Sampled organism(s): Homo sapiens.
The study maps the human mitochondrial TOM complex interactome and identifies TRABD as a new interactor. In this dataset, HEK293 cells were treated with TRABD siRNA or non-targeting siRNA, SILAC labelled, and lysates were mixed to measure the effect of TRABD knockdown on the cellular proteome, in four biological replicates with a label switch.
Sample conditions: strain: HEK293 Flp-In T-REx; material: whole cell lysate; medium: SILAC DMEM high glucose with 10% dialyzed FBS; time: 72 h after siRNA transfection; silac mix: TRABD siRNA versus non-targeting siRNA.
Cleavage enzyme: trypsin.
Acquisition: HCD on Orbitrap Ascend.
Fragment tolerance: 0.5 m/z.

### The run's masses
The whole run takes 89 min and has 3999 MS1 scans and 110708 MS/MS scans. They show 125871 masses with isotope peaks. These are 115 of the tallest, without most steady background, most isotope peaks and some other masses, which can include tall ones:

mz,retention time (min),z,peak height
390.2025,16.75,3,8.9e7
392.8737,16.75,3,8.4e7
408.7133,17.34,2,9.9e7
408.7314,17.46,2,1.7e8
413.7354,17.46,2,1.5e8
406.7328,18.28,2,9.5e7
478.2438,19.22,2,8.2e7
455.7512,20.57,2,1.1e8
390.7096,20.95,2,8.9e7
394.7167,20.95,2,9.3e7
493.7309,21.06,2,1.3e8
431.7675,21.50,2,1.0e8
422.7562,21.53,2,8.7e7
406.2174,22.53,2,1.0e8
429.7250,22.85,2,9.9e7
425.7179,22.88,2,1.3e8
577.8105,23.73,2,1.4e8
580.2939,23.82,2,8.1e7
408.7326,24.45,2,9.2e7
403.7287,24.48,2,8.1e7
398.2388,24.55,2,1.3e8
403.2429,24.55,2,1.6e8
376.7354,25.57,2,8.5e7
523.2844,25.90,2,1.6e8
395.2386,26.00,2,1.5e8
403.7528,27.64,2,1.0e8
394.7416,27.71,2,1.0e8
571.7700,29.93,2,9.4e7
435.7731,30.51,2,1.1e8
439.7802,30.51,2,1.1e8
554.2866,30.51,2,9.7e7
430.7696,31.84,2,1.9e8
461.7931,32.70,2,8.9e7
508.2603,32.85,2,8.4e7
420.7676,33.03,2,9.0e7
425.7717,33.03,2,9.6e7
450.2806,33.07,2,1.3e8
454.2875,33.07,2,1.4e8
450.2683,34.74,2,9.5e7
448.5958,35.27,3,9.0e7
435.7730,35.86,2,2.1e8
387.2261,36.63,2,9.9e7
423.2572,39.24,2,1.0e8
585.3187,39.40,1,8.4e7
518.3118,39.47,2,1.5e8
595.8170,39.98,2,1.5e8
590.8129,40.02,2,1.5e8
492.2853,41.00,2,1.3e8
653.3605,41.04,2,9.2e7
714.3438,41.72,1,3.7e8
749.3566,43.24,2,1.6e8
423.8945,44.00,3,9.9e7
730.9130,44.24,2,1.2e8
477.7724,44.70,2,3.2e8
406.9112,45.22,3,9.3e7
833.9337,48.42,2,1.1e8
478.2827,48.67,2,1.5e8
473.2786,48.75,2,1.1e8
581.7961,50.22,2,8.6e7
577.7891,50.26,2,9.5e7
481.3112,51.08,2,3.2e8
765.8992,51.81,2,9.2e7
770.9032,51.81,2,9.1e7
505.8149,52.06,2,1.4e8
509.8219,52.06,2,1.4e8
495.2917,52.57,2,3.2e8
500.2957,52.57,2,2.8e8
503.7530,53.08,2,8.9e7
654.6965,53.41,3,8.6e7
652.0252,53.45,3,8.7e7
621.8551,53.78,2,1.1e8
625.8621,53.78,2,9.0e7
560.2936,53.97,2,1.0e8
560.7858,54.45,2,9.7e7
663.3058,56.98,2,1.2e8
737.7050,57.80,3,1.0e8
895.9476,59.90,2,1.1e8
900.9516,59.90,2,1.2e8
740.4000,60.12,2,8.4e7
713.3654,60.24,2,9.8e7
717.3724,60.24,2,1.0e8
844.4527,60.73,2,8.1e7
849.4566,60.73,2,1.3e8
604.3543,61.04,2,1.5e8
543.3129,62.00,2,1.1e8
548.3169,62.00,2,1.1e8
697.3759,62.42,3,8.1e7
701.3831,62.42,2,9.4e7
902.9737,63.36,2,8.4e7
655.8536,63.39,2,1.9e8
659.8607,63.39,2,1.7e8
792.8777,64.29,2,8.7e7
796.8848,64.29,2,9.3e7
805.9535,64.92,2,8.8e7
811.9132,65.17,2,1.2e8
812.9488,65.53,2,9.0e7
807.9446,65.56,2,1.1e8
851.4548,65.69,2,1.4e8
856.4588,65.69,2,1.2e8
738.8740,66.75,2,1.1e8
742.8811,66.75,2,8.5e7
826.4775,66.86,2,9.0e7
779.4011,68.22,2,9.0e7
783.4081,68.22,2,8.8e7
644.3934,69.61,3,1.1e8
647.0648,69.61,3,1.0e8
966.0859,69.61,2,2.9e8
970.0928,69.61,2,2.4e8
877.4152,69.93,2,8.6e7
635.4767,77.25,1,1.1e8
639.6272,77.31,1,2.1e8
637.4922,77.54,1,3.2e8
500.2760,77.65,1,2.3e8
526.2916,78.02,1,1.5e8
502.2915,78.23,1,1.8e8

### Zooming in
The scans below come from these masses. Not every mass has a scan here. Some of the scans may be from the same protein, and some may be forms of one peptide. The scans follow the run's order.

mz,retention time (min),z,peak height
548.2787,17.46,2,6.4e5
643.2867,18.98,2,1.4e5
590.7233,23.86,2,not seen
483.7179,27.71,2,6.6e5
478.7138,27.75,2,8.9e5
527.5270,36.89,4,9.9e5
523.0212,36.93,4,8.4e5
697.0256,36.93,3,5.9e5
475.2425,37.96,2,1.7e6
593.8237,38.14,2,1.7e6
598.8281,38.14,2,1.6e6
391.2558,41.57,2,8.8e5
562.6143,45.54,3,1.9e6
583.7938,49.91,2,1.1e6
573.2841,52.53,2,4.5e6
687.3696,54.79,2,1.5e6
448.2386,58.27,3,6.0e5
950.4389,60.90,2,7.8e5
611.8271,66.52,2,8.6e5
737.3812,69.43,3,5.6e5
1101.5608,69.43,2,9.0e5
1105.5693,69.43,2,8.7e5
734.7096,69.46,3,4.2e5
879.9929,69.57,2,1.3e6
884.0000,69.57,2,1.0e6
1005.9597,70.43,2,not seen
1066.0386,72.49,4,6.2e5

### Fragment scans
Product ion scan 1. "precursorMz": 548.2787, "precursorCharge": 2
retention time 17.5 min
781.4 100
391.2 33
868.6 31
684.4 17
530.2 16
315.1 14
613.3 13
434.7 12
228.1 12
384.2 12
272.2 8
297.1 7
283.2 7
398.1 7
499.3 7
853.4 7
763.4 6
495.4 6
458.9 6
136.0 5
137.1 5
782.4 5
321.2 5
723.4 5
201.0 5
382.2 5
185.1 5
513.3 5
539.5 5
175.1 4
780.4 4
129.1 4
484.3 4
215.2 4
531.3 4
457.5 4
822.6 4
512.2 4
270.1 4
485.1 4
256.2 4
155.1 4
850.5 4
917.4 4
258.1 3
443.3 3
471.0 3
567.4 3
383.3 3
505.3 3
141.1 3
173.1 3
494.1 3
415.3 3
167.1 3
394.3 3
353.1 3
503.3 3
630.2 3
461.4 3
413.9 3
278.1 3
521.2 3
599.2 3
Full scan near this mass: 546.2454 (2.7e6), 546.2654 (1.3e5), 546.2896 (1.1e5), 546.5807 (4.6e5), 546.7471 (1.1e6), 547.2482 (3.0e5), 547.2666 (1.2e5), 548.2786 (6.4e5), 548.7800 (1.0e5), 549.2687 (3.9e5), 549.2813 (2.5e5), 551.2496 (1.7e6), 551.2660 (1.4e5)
Call: GGLSPANDTGAK(+8) - confident
Protein: Glycylpeptide N-tetradecanoyltransferase 1 (NMT1, P30419)
Annotated peaks:
155.1 y1
283.2 y3
384.2 y4
499.3 y5
613.3 y6
684.4 y7
781.4 y8
391.2 y8++
868.6 y9
434.7 y9++
228.1 b3
315.1 b4
763.4 y8-H2O
850.5 y9-H2O
297.1 b4-H2O
394.3 b5-H2O
853.4 b10-NH3
782.4 y8 M+1

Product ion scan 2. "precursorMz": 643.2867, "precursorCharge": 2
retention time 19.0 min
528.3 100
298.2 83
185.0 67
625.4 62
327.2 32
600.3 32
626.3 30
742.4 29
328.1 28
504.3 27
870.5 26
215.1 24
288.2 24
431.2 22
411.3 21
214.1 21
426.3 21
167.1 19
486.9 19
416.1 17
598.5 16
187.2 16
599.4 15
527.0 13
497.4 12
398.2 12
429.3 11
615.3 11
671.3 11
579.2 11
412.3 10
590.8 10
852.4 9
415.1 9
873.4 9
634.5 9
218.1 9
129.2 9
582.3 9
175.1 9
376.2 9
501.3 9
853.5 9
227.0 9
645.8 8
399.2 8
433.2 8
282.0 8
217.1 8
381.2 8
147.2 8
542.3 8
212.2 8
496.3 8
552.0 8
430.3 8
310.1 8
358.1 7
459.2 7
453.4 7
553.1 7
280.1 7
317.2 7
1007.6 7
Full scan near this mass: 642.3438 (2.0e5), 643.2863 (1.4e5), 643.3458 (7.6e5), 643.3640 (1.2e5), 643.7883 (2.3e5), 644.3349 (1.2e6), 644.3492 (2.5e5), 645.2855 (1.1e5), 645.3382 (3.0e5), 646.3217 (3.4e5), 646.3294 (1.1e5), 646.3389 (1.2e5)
Call: YDHQAEEDLR(+10) - confident
Protein: Calponin-3 (CNN3, Q15417)
Annotated peaks:
185.0 y1
298.2 y2
542.3 y4
671.3 y5
742.4 y6
870.5 y7
1007.6 y8
504.3 y8++
416.1 b3
615.3 b5
873.4 b7
167.1 y1-H2O
280.1 y2-H2O
327.2 y5-H2O++
398.2 b3-H2O
634.5 precursor-H2O++

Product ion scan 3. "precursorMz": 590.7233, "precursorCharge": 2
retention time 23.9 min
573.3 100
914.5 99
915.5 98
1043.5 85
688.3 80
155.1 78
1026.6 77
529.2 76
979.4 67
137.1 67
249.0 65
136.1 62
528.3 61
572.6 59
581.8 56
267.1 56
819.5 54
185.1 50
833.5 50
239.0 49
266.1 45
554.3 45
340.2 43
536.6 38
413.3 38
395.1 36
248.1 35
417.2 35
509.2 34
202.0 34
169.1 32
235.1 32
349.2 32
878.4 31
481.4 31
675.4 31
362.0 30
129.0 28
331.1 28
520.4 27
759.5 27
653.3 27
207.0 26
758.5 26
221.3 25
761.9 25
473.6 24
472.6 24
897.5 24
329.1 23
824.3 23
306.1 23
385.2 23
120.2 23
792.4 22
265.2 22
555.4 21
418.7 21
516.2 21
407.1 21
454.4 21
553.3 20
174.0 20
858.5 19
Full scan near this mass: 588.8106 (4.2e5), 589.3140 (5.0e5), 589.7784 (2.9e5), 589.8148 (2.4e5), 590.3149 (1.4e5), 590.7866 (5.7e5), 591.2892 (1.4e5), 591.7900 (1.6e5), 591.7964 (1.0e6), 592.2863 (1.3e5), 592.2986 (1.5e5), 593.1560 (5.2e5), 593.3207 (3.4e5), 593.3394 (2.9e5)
Call: SNC(cam)MDC(cam)LDR(+10) - confident
Protein: Phosphatidylinositol-3-phosphatase SAC1 (SACM1L, Q9NTJ5)
Annotated peaks:
413.3 y3
573.3 y4
688.3 y5
819.5 y6
979.4 y7
202.0 b2
362.0 b3
174.0 a2
185.1 y1 or b2-NH3
581.8 precursor-H2O++

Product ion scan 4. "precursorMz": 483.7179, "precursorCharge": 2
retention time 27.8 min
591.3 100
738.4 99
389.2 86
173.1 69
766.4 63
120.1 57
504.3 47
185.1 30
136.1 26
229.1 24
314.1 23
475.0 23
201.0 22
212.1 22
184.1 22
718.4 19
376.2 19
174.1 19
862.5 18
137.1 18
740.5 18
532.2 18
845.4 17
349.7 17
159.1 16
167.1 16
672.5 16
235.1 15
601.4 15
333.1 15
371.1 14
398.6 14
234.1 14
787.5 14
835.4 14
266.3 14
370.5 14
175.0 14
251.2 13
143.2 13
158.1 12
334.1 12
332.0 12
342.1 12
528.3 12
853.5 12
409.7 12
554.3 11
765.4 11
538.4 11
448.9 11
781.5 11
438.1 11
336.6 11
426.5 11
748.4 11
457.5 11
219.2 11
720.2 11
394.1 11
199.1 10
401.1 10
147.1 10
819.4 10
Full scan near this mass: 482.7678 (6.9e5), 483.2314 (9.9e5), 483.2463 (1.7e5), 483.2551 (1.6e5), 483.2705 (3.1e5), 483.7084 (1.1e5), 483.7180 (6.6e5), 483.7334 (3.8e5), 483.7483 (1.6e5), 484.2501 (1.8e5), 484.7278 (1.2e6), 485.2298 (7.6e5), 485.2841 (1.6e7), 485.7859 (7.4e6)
Call: NNFSDGFR(+10) - confident
Protein: Phosphatidylinositol-3-phosphatase SAC1 (SACM1L, Q9NTJ5)
Annotated peaks:
185.1 y1
389.2 y3
504.3 y4
591.3 y5
738.4 y6
229.1 b2
376.2 b3
167.1 y1-H2O
314.1 y2-H2O
835.4 y7-NH3
212.1 b2-NH3
201.0 a2
120.1 immonium F

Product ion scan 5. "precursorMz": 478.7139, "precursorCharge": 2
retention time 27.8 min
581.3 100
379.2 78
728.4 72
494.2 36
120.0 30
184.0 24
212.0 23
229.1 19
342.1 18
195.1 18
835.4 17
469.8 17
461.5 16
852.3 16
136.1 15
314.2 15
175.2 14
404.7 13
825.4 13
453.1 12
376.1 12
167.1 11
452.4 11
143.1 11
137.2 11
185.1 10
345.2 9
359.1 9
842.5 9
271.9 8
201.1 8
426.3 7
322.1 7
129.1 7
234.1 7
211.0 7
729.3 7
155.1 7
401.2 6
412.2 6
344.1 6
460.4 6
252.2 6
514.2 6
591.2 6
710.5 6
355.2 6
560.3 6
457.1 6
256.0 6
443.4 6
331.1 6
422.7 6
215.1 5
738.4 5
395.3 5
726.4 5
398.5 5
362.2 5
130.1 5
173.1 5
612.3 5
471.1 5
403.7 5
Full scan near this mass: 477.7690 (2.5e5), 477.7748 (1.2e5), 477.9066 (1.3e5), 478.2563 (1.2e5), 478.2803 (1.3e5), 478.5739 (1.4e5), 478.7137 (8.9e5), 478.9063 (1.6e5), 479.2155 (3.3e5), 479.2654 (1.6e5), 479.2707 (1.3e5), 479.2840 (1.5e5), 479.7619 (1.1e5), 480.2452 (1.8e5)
Relative to scan 4, this peptide measures about 10.01 Da lighter. Shared peaks include scan 4's b2 and b3. Moved by the same mass: that scan's y1 to 175.2, y3 to 379.2, y4 to 494.2, y5 to 581.3, y6 to 728.4.
Call: NNFSDGFR - confident
Protein: Phosphatidylinositol-3-phosphatase SAC1 (SACM1L, Q9NTJ5)
Annotated peaks:
175.2 y1
322.1 y2
379.2 y3
494.2 y4
581.3 y5
728.4 y6
842.5 y7
229.1 b2
376.1 b3
362.2 y3-NH3
825.4 y7-NH3
211.0 b2-H2O
212.0 b2-NH3
359.1 b3-NH3
560.3 b5-H2O
201.1 a2
469.8 precursor-H2O++
120.0 immonium F
729.3 y6 M+1

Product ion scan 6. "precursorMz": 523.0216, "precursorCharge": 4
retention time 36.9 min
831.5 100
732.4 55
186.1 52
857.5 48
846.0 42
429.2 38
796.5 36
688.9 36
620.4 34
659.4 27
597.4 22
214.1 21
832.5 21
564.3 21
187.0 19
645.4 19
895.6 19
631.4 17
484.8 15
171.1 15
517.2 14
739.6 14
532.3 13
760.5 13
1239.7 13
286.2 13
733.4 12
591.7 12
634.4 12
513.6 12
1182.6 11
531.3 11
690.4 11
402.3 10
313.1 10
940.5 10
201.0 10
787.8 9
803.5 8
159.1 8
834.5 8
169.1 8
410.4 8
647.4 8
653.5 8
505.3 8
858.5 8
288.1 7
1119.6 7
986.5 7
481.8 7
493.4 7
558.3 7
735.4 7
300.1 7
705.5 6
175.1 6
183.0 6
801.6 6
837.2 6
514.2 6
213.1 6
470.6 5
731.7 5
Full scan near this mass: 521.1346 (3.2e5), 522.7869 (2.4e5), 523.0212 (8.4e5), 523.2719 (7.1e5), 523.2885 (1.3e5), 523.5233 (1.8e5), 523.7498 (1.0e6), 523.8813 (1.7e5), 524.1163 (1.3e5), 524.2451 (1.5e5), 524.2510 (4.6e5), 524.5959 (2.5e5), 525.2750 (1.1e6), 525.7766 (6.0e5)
Call: LGEVVNTHGPVEPDKDNIR - confident
Protein: Glycylpeptide N-tetradecanoyltransferase 1 (NMT1, P30419)
Annotated peaks:
175.1 y1
288.1 y2
402.3 y3
517.2 y4
645.4 y5
760.5 y6
857.5 y7
429.2 y7++
1182.6 y10
1239.7 y11
620.4 y11++
688.9 y12++
739.6 y13++
796.5 y14++
531.3 y14+++
846.0 y15++
564.3 y15+++
895.6 y16++
597.4 y16+++
659.4 y18+++
171.1 b2
300.1 b3
837.2 y15-H2O++
858.5 y7 M+1

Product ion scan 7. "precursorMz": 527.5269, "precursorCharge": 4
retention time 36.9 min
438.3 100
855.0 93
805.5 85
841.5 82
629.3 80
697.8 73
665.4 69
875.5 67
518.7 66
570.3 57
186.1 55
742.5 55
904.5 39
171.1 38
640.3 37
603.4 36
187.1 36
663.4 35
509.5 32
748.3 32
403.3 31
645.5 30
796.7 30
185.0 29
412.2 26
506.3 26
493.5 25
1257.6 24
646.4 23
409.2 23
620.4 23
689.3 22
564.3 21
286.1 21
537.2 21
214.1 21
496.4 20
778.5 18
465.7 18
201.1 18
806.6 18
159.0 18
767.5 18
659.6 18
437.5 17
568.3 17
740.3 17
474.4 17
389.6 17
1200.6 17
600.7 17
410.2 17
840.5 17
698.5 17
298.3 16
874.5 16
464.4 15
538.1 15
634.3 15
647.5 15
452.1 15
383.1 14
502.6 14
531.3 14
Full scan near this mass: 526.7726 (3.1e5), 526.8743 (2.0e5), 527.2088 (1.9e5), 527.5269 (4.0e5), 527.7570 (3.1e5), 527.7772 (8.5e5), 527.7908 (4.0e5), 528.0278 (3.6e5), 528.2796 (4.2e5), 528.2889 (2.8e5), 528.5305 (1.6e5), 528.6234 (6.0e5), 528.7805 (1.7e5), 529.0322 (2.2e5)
Relative to scan 6, this peptide measures about 18.02 Da heavier. The peaks in common include scan 6's b2. Moved by the same mass, divided by the ion's charge: that scan's y5 to 663.4, y6 to 778.5, y7 to 875.5, y7++ to 438.3, y10 to 1200.6.
Call: LGEVVNTHGPVEPDK(+8)DNIR(+10) - confident
Protein: Glycylpeptide N-tetradecanoyltransferase 1 (NMT1, P30419)
Annotated peaks:
185.0 y1
298.3 y2
412.2 y3
663.4 y5
778.5 y6
875.5 y7
438.3 y7++
1200.6 y10
1257.6 y11
629.3 y11++
697.8 y12++
465.7 y12+++
748.3 y13++
805.5 y14++
855.0 y15++
904.5 y16++
603.4 y16+++
171.1 b2
665.4 b13++
620.4 y11-H2O++

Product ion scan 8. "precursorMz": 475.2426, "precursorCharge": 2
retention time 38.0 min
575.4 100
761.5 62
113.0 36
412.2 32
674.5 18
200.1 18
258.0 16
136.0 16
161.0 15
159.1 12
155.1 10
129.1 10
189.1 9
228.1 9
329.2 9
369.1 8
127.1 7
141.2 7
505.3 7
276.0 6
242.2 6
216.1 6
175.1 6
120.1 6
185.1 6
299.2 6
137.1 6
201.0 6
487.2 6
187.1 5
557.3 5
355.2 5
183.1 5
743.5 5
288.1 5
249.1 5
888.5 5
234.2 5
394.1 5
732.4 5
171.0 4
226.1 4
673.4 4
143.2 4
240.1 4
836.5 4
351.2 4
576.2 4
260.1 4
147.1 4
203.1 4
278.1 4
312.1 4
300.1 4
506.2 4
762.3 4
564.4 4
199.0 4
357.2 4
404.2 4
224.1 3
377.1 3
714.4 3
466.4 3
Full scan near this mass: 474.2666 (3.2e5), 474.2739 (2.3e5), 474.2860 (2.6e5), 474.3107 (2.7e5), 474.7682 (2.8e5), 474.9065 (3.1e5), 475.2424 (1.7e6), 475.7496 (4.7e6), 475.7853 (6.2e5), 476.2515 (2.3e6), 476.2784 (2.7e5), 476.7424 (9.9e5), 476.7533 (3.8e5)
Call: GMSVYGLGR(+10) - confident
Protein: Calponin-3 (CNN3, Q15417)
Annotated peaks:
185.1 y1
242.2 y2
355.2 y3
412.2 y4
575.4 y5
674.5 y6
761.5 y7
189.1 b2
276.0 b3
743.5 y7-H2O
171.0 b2-H2O
258.0 b3-H2O
357.2 b4-H2O
161.0 a2
136.0 immonium Y
576.2 y5 M+1
762.3 y7 M+1

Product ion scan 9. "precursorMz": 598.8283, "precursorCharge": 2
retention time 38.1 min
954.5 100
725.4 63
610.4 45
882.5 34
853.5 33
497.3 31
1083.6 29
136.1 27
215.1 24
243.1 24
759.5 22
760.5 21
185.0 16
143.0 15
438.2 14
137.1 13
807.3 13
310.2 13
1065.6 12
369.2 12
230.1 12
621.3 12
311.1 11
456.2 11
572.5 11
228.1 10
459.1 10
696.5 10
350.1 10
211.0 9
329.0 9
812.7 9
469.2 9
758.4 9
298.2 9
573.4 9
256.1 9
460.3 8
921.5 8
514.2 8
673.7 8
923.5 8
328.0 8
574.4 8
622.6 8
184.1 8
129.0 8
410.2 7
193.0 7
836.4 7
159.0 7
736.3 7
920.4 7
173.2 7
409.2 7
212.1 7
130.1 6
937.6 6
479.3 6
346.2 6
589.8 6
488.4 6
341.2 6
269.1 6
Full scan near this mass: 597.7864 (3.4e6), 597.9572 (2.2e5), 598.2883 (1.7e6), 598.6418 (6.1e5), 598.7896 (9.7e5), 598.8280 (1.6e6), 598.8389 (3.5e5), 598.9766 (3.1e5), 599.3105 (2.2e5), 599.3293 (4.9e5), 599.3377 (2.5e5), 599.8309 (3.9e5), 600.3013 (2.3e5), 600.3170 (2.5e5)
Call: IETQDIQALR(+10) - confident
Protein: NAD-dependent malic enzyme, mitochondrial (ME2, P23368)
Annotated peaks:
185.0 y1
298.2 y2
369.2 y3
497.3 y4
610.4 y5
725.4 y6
853.5 y7
954.5 y8
1083.6 y9
243.1 b2
479.3 y4-H2O
836.4 y7-NH3
937.6 y8-NH3
1065.6 y9-H2O
882.5 b8-NH3
215.1 a2
589.8 precursor-H2O++

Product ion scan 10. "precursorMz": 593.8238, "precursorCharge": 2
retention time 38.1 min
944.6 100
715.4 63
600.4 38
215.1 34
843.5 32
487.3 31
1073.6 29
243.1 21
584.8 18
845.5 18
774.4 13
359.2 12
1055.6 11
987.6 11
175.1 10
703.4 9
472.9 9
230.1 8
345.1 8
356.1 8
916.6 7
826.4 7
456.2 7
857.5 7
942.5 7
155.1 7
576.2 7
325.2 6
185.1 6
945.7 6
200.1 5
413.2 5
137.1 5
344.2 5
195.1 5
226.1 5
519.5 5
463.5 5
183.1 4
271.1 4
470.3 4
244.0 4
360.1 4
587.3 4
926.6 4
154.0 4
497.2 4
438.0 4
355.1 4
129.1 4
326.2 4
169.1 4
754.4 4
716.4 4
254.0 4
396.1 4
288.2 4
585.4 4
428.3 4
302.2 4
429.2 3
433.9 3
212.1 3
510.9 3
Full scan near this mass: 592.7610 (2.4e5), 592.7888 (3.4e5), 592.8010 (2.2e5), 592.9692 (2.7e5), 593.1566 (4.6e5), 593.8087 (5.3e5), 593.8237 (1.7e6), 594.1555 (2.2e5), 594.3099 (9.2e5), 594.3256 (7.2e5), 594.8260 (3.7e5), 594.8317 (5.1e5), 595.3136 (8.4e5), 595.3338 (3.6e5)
Against scan 9, the neutral mass is about 10.01 Da lighter. The peaks in common include scan 9's b2. Shifted by that mass: that scan's y1 to 175.1, y2 to 288.2, y3 to 359.2, y4 to 487.3, y5 to 600.4.
Call: IETQDIQALR - confident
Protein: NAD-dependent malic enzyme, mitochondrial (ME2, P23368)
Annotated peaks:
175.1 y1
288.2 y2
359.2 y3
487.3 y4
600.4 y5
715.4 y6
843.5 y7
944.6 y8
472.9 y8++
1073.6 y9
243.1 b2
344.2 b3
587.3 b5
271.1 y2-NH3
470.3 y4-NH3
826.4 y7-NH3
926.6 y8-H2O
1055.6 y9-H2O
215.1 a2
584.8 precursor-H2O++
716.4 y6 M+1
945.7 y8 M+1

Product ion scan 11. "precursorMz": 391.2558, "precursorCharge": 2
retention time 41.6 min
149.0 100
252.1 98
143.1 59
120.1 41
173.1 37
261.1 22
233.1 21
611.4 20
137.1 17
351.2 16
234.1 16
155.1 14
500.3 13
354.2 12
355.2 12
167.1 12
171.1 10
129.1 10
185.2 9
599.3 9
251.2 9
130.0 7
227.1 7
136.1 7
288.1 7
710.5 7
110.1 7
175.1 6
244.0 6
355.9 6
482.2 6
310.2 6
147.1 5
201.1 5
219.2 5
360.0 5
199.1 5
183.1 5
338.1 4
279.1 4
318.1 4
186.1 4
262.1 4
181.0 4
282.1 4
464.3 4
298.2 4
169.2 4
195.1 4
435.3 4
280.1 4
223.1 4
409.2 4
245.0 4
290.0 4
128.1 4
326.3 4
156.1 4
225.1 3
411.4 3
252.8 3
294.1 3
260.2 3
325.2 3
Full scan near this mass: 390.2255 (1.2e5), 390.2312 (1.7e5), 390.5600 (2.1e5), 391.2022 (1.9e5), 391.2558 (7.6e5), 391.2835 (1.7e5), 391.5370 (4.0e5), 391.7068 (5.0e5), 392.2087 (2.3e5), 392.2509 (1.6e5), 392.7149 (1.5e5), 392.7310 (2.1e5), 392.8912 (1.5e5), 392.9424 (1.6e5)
Call: AVFLVPK(+8) - confident
Protein: Rab3 GTPase-activating protein non-catalytic subunit (RAB3GAP2, Q9H2M9)
Annotated peaks:
155.1 y1
252.1 y2
351.2 y3
464.3 y4
233.1 y4++
611.4 y5
710.5 y6
171.1 b2
318.1 b3
137.1 y1-H2O
143.1 a2
599.3 a6
120.1 immonium F

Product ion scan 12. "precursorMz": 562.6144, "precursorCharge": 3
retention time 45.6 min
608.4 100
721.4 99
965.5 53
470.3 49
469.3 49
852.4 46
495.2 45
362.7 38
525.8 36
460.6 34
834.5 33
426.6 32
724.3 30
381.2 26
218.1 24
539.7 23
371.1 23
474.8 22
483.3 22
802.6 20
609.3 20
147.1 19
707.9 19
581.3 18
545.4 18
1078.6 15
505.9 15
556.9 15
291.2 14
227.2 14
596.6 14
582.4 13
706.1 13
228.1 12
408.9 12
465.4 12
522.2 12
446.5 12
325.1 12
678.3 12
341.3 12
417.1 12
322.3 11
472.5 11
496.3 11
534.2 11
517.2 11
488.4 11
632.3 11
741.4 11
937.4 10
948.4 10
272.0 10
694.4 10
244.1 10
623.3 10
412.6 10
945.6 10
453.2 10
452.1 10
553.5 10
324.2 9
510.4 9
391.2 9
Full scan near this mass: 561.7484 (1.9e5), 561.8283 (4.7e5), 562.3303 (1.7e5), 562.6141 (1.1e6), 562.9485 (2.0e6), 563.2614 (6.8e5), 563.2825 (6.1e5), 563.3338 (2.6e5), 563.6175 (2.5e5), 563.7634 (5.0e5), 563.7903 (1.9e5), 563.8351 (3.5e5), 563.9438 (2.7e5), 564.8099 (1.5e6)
Call: GM(ox)SVYGLGRQVYDPK - fairly confident
Protein: Calponin-3 (CNN3, Q15417)
Annotated peaks:
147.1 y1
244.1 y2
522.2 y4
453.2 y7++
741.4 y13++
724.3 b7
362.7 b7++
937.4 b9
469.3 b9++
227.2 y2-NH3
341.3 y3-H2O
391.2 b4 or b8++
556.9 precursor-H2O+++

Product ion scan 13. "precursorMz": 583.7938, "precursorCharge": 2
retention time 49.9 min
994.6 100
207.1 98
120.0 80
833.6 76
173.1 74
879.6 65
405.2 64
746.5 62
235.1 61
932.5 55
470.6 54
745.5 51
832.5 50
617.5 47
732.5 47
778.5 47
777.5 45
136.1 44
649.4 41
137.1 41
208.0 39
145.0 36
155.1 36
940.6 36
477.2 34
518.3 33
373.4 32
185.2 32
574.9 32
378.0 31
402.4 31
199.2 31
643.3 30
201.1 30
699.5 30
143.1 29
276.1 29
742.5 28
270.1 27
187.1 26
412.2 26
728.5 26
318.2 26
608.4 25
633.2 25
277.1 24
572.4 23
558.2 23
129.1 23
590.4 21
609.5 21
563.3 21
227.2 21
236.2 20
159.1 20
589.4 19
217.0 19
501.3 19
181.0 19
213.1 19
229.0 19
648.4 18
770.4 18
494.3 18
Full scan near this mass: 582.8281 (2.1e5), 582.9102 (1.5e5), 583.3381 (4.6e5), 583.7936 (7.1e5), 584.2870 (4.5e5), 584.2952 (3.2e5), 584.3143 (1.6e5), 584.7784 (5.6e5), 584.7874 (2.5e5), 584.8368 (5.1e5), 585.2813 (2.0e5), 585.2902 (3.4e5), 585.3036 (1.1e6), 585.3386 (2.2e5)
Call: ATDFDVLSYK(+8) - confident
Protein: Phosphatidylinositol-3-phosphatase SAC1 (SACM1L, Q9NTJ5)
Annotated peaks:
318.2 y2
405.2 y3
518.3 y4
617.5 y5
732.5 y6
879.6 y7
994.6 y8
173.1 b2
649.4 b6
501.3 y4-NH3
270.1 b3-H2O
145.0 a2
155.1 y1 or b2-H2O
574.9 precursor-H2O++
120.0 immonium F
136.1 immonium Y

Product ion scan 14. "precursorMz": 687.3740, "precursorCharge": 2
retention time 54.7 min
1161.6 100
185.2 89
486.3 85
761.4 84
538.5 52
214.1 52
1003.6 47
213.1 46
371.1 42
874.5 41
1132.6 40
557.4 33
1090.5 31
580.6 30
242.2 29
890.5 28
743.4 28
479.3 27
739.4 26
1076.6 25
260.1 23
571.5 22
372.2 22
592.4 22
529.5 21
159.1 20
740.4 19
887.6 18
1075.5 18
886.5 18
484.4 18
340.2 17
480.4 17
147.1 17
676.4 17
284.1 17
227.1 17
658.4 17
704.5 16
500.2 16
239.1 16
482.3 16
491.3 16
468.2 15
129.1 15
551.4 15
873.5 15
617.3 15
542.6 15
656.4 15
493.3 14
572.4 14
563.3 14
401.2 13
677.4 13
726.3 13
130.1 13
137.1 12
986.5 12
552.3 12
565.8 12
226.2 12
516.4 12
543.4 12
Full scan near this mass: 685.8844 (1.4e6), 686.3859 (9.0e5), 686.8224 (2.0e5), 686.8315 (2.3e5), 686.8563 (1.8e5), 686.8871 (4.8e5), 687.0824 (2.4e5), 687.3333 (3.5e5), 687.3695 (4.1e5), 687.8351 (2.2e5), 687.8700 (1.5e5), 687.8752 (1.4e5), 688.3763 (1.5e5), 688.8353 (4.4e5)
Call: (cam)-AIELFSVGQGPAK - leaning; or AIE(cam)LFSVGQGPAK - doubtful; or VIASELGSMPELK - doubtful
Protein: Glycylpeptide N-tetradecanoyltransferase 1 (NMT1, P30419), if the peptide is right
Annotated peaks for the leading candidate:
147.1 y1
500.2 y5
557.4 y6
656.4 y7
743.4 y8
890.5 y9
1003.6 y10
1132.6 y11
129.1 b1
242.2 b2
371.1 b3
484.4 b4
874.5 b8
482.3 y5-H2O
873.5 y9-NH3
986.5 y10-NH3
214.1 a2

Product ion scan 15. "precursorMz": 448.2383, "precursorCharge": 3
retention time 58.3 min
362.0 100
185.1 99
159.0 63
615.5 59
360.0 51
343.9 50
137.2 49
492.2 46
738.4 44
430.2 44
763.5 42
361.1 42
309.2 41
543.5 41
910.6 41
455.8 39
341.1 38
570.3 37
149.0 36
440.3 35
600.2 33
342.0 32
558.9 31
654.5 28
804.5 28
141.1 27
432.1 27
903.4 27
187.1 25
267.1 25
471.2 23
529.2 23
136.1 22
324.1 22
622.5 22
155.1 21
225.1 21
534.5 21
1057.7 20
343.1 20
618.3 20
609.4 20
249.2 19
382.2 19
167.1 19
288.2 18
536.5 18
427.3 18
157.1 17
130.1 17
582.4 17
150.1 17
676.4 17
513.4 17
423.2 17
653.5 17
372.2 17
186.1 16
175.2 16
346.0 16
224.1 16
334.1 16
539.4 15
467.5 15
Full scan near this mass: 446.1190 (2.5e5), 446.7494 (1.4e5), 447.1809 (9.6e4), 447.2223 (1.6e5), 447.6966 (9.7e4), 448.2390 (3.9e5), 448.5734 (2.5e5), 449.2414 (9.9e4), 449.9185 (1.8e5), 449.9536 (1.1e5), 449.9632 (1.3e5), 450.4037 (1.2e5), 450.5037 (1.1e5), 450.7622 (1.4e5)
Call: VGEFFSHVVWK(+8) - confident
Protein: Phosphatidylinositol-3-phosphatase SAC1 (SACM1L, Q9NTJ5)
Annotated peaks:
155.1 y1
341.1 y2
440.3 y3
539.4 y4
676.4 y5
763.5 y6
382.2 y6++
910.6 y7
455.8 y7++
1057.7 y8
529.2 y8++
622.5 y10++
157.1 b2
334.1 b6++
804.5 b7
903.4 b8
137.2 y1-H2O
159.0 immonium W

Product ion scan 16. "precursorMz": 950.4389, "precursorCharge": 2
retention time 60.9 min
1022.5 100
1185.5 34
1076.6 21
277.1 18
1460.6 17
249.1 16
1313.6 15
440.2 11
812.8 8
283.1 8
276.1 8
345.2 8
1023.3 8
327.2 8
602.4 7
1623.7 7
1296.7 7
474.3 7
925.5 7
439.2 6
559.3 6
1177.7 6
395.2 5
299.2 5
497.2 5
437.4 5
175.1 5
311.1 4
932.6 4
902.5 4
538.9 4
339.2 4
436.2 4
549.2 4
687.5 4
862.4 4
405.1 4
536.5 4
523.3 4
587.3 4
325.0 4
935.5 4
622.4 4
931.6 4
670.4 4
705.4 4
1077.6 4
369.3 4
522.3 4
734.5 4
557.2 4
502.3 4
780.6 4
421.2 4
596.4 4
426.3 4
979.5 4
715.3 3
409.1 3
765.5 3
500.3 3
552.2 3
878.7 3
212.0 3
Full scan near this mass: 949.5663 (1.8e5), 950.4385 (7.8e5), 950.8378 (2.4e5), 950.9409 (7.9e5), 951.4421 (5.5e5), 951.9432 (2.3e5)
Call: LYYFQYPC(cam)YQEGLR - confident
Protein: DNA dC->dU-editing enzyme APOBEC-3C (APOBEC3C, Q9NRW3)
Annotated peaks:
175.1 y1
345.2 y3
474.3 y4
602.4 y5
765.5 y6
925.5 y7
1022.5 y8
1185.5 y9
1313.6 y10
1460.6 y11
1623.7 y12
812.8 y12++
277.1 b2
440.2 b3
587.3 b4
715.3 b5
327.2 y3-H2O
1296.7 y10-NH3
249.1 a2
559.3 a4
1023.3 y8 M+1

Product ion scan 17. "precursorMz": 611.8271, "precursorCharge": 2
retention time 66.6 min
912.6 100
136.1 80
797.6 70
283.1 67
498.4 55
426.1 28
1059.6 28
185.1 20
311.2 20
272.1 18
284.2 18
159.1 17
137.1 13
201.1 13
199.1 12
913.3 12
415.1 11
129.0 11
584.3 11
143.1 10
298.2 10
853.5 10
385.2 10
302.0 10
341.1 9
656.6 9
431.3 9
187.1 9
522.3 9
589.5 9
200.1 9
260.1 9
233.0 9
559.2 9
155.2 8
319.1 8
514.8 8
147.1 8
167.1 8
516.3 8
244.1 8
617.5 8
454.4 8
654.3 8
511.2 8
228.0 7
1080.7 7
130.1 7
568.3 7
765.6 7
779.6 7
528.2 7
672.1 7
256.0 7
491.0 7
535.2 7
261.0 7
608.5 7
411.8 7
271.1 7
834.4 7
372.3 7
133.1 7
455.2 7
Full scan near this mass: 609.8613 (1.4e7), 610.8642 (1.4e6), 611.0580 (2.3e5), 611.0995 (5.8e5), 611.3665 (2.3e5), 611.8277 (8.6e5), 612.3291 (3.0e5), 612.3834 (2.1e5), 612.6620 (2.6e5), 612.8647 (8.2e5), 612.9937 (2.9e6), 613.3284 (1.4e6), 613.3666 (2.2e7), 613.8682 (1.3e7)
Call: YFDWILISR(+10) - confident
Protein: Phosphatidylinositol-3-phosphatase SAC1 (SACM1L, Q9NTJ5)
Annotated peaks:
185.1 y1
272.1 y2
385.2 y3
498.4 y4
797.6 y6
912.6 y7
1059.6 y8
311.2 b2
426.1 b3
167.1 y1-H2O
779.6 y6-H2O
283.1 a2
159.1 immonium W

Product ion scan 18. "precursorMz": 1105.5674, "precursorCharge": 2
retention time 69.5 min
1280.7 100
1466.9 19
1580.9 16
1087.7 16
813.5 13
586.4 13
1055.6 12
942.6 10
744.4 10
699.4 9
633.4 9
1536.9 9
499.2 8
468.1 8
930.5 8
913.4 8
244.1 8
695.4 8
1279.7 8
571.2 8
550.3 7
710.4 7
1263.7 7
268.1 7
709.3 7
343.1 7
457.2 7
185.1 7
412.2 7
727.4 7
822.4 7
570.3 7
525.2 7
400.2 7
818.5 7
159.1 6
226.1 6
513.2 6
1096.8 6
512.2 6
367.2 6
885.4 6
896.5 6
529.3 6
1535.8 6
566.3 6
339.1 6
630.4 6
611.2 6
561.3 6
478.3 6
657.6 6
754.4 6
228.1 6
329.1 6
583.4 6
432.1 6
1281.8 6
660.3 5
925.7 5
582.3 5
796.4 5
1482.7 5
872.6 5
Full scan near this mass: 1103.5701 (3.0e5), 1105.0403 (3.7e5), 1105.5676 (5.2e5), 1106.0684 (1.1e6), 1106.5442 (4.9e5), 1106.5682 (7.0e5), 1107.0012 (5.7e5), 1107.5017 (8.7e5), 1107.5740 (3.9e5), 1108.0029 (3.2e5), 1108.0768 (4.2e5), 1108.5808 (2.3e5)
Call: VNESSLNWPQLENIGNFIK(+8) - confident
Protein: Calponin-3 (CNN3, Q15417)
Annotated peaks:
268.1 y2
529.3 y4
586.4 y5
699.4 y6
813.5 y7
942.6 y8
1055.6 y9
1280.7 y11
1466.9 y12
1580.9 y13
343.1 b3
630.4 b6
744.4 b7
930.5 b8
796.4 y7-NH3
1263.7 y11-NH3
412.2 b4-H2O
499.2 b5-H2O
727.4 b7-NH3
913.4 b8-NH3
159.1 immonium W
1281.8 y11 M+1

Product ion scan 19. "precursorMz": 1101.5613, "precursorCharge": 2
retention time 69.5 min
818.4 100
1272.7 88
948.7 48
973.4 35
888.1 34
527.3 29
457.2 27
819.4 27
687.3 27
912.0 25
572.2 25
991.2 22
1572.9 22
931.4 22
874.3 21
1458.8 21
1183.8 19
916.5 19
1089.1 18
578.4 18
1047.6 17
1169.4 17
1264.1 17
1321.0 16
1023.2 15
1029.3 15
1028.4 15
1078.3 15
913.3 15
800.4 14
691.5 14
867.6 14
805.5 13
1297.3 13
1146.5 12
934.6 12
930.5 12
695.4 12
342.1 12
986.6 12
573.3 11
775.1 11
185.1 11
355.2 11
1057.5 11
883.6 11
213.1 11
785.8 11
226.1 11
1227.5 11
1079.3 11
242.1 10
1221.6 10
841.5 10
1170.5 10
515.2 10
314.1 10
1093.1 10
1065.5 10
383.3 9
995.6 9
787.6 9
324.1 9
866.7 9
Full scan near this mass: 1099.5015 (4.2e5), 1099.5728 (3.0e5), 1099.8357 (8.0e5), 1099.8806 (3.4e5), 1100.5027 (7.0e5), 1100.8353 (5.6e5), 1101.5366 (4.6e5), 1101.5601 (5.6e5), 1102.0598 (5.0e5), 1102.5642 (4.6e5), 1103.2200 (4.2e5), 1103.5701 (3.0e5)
Relative to scan 18, this peptide measures about 8.01 Da lighter. Shared peaks include that scan's b8. Shifted by that mass: that scan's y5 to 578.4, y6 to 691.5, y7 to 805.5, y8 to 934.6, y9 to 1047.6.
Call: VNESSLNWPQLENIGNFIK - fairly confident
Protein: Calponin-3 (CNN3, Q15417)
Annotated peaks:
578.4 y5
691.5 y6
805.5 y7
934.6 y8
1047.6 y9
1272.7 y11
1458.8 y12
1572.9 y13
930.5 b8
916.5 y8-H2O

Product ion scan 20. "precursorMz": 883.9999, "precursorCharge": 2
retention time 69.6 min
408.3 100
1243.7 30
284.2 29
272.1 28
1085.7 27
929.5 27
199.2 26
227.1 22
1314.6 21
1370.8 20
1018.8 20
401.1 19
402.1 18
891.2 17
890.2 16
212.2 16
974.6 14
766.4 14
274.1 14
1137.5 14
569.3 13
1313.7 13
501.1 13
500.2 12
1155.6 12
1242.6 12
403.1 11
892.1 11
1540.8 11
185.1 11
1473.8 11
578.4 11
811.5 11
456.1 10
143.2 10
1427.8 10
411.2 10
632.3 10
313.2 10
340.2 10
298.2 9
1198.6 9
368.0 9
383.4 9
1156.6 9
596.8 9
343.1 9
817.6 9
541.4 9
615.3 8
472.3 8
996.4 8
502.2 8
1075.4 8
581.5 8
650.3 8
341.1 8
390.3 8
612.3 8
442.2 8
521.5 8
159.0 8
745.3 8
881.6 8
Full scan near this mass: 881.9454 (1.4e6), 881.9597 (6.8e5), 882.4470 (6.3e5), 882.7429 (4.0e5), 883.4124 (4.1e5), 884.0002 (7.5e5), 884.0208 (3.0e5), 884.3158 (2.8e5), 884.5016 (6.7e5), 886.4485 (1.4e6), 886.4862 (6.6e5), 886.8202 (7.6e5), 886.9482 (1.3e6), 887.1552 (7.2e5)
Call: ILGLGDLGVYGMGIPVGK(+8) - confident
Protein: NAD-dependent malic enzyme, mitochondrial (ME2, P23368)
Annotated peaks:
212.2 y2
408.3 y4
521.5 y5
578.4 y6
766.4 y8
929.5 y9
1085.7 y11
1198.6 y12
1313.7 y13
1370.8 y14
1540.8 y16
227.1 b2
284.2 b3
569.3 b6
390.3 y4-H2O
199.2 a2

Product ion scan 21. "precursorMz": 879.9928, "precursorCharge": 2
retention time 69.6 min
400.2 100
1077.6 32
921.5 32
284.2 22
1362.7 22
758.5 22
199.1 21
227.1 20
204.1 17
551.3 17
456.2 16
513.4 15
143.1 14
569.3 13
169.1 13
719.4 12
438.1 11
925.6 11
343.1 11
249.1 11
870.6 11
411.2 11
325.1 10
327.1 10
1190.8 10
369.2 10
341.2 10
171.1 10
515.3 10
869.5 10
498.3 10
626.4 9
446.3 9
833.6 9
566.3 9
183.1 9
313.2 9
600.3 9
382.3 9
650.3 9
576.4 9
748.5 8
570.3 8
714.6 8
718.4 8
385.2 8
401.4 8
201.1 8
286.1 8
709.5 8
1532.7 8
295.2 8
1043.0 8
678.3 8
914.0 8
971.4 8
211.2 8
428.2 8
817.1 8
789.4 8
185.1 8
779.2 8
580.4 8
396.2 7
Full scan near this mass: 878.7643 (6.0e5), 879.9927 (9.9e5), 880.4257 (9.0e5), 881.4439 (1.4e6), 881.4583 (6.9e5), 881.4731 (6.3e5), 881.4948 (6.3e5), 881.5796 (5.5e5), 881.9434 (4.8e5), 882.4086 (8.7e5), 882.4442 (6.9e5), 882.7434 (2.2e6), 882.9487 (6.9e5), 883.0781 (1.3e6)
Compared with scan 20, the neutral mass is about 8.01 Da lighter. Recurring here: that scan's b2, b3 and b6. Moved by the same mass: that scan's y2 to 204.1, y4 to 400.2, y5 to 513.4, y6 to 570.3, y8 to 758.5.
Call: ILGLGDLGVYGMGIPVGK - confident
Protein: NAD-dependent malic enzyme, mitochondrial (ME2, P23368)
Annotated peaks:
204.1 y2
400.2 y4
513.4 y5
570.3 y6
758.5 y8
921.5 y9
1077.6 y11
1190.8 y12
1362.7 y14
1532.7 y16
227.1 b2
284.2 b3
569.3 b6
382.3 y4-H2O
551.3 b6-H2O
401.4 y4 M+1

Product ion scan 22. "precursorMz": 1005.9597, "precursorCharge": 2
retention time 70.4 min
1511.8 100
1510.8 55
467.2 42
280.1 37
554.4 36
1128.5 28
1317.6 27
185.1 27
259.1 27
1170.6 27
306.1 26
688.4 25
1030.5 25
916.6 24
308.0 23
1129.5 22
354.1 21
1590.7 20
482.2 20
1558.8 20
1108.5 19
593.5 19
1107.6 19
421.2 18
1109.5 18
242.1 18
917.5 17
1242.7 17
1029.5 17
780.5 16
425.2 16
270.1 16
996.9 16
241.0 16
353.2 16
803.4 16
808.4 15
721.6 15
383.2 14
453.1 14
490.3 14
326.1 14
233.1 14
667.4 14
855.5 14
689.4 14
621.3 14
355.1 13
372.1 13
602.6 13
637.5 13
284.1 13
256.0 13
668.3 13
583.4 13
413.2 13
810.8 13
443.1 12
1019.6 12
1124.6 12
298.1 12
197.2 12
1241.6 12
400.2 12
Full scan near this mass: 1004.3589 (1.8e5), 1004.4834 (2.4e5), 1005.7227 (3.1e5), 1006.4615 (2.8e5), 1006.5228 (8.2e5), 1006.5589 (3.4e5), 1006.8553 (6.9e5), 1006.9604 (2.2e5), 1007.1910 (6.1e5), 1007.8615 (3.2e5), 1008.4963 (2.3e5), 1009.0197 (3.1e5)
Call: C(cam)FLSWFC(cam)DDILSPNTK(+8) - confident
Protein: DNA dC->dU-editing enzyme APOBEC-3C (APOBEC3C, Q9NRW3)
Annotated peaks:
256.0 y2
467.2 y4
554.4 y5
667.4 y6
780.5 y7
1170.6 y10
1317.6 y11
1590.7 y13
308.0 b2
421.2 b3
353.2 y3-NH3
490.3 b4-H2O
280.1 a2
996.9 precursor-H2O++

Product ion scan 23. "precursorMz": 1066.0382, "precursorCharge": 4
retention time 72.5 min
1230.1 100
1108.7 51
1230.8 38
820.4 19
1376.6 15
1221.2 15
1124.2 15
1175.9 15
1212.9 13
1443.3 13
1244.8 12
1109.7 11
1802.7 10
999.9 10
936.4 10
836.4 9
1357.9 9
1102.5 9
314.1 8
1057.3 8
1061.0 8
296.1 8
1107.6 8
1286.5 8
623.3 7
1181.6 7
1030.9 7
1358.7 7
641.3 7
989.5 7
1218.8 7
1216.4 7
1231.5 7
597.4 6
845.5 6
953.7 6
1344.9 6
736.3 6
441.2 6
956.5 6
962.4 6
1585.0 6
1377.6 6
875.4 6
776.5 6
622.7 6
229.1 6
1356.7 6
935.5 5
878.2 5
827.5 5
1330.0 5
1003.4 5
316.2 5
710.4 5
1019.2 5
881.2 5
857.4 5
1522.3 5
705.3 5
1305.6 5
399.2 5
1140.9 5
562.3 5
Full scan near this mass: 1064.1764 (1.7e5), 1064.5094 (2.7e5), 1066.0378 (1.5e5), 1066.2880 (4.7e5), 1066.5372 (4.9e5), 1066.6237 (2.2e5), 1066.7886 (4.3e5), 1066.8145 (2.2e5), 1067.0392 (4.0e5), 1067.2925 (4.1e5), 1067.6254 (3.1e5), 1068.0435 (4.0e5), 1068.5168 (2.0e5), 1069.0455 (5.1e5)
Call: IDSYQEPFTHSAPESIPDTFEDAVNILK(+8)PSTIIGVAGAGR(+10) - confident
Protein: NAD-dependent malic enzyme, mitochondrial (ME2, P23368)
Annotated peaks:
441.2 y5
597.4 y7
710.4 y8
1108.7 y12
1244.8 y13
1357.9 y14
1585.0 y16
878.2 y18++
935.5 y19++
999.9 y20++
1124.2 y22++
1181.6 y23++
1230.1 y24++
820.4 y24+++
1443.3 y28++
1522.3 y30++
1061.0 y31+++
1175.9 y34+++
229.1 b2
316.2 b3
736.3 b6
1305.6 b11
1376.6 b12
845.5 b15++
1221.2 y24-H2O++
962.4 b8-H2O
836.4 b15-H2O++
1109.7 y12 M+1
1377.6 b12 M+1

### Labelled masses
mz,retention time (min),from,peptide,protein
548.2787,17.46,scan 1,GGLSPANDTGAK(+8),NMT1
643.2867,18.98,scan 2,YDHQAEEDLR(+10),CNN3
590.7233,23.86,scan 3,SNC(cam)MDC(cam)LDR(+10),SACM1L
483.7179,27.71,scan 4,NNFSDGFR(+10),SACM1L
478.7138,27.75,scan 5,NNFSDGFR,SACM1L
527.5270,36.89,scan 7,LGEVVNTHGPVEPDK(+8)DNIR(+10),NMT1
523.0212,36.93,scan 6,LGEVVNTHGPVEPDKDNIR,NMT1
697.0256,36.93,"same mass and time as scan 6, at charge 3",LGEVVNTHGPVEPDKDNIR,NMT1
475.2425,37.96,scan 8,GMSVYGLGR(+10),CNN3
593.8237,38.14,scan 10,IETQDIQALR,ME2
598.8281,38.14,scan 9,IETQDIQALR(+10),ME2
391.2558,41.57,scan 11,AVFLVPK(+8),RAB3GAP2
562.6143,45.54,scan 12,GM(ox)SVYGLGRQVYDPK,CNN3
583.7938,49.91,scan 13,ATDFDVLSYK(+8),SACM1L
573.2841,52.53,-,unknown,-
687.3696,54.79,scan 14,(cam)-AIELFSVGQGPAK (uncertain),"NMT1, if the peptide is right"
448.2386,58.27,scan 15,VGEFFSHVVWK(+8),SACM1L
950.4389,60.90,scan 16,LYYFQYPC(cam)YQEGLR,APOBEC3C
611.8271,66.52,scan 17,YFDWILISR(+10),SACM1L
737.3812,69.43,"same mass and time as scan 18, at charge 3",VNESSLNWPQLENIGNFIK(+8),CNN3
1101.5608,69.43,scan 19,VNESSLNWPQLENIGNFIK,CNN3
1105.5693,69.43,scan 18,VNESSLNWPQLENIGNFIK(+8),CNN3
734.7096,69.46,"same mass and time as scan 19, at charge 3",VNESSLNWPQLENIGNFIK,CNN3
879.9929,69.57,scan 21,ILGLGDLGVYGMGIPVGK,ME2
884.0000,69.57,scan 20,ILGLGDLGVYGMGIPVGK(+8),ME2
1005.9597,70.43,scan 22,C(cam)FLSWFC(cam)DDILSPNTK(+8),APOBEC3C
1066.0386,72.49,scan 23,IDSYQEPFTHSAPESIPDTFEDAVNILK(+8)PSTIIGVAGAGR(+10),ME2

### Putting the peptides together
- Scans 1, 6 and 7: 2 peptides of Glycylpeptide N-tetradecanoyltransferase 1 (NMT1, P30419). These scans cover residues 44-55 and 128-146 of its 496 residues. Scan 14 may belong here too.
- Scans 2, 8, 12, 18 and 19: 4 peptides of Calponin-3 (CNN3, Q15417). These scans cover residues 24-33, 73-91 and 257-271 of its 329 residues.
- Scans 3, 4, 5, 13, 15 and 17: 5 peptides of Phosphatidylinositol-3-phosphatase SAC1 (SACM1L, Q9NTJ5). These scans cover residues 81-101, 205-213, 387-395 and 484-491 of its 587 residues.
- Scans 9, 10, 20, 21 and 23: 3 peptides of NAD-dependent malic enzyme, mitochondrial (ME2, P23368). These scans cover residues 58-67, 166-183 and 358-397 of its 584 residues.
- Scans 16 and 22: 2 peptides of DNA dC->dU-editing enzyme APOBEC-3C (APOBEC3C, Q9NRW3). These scans cover residues 70-85 and 123-136 of its 190 residues.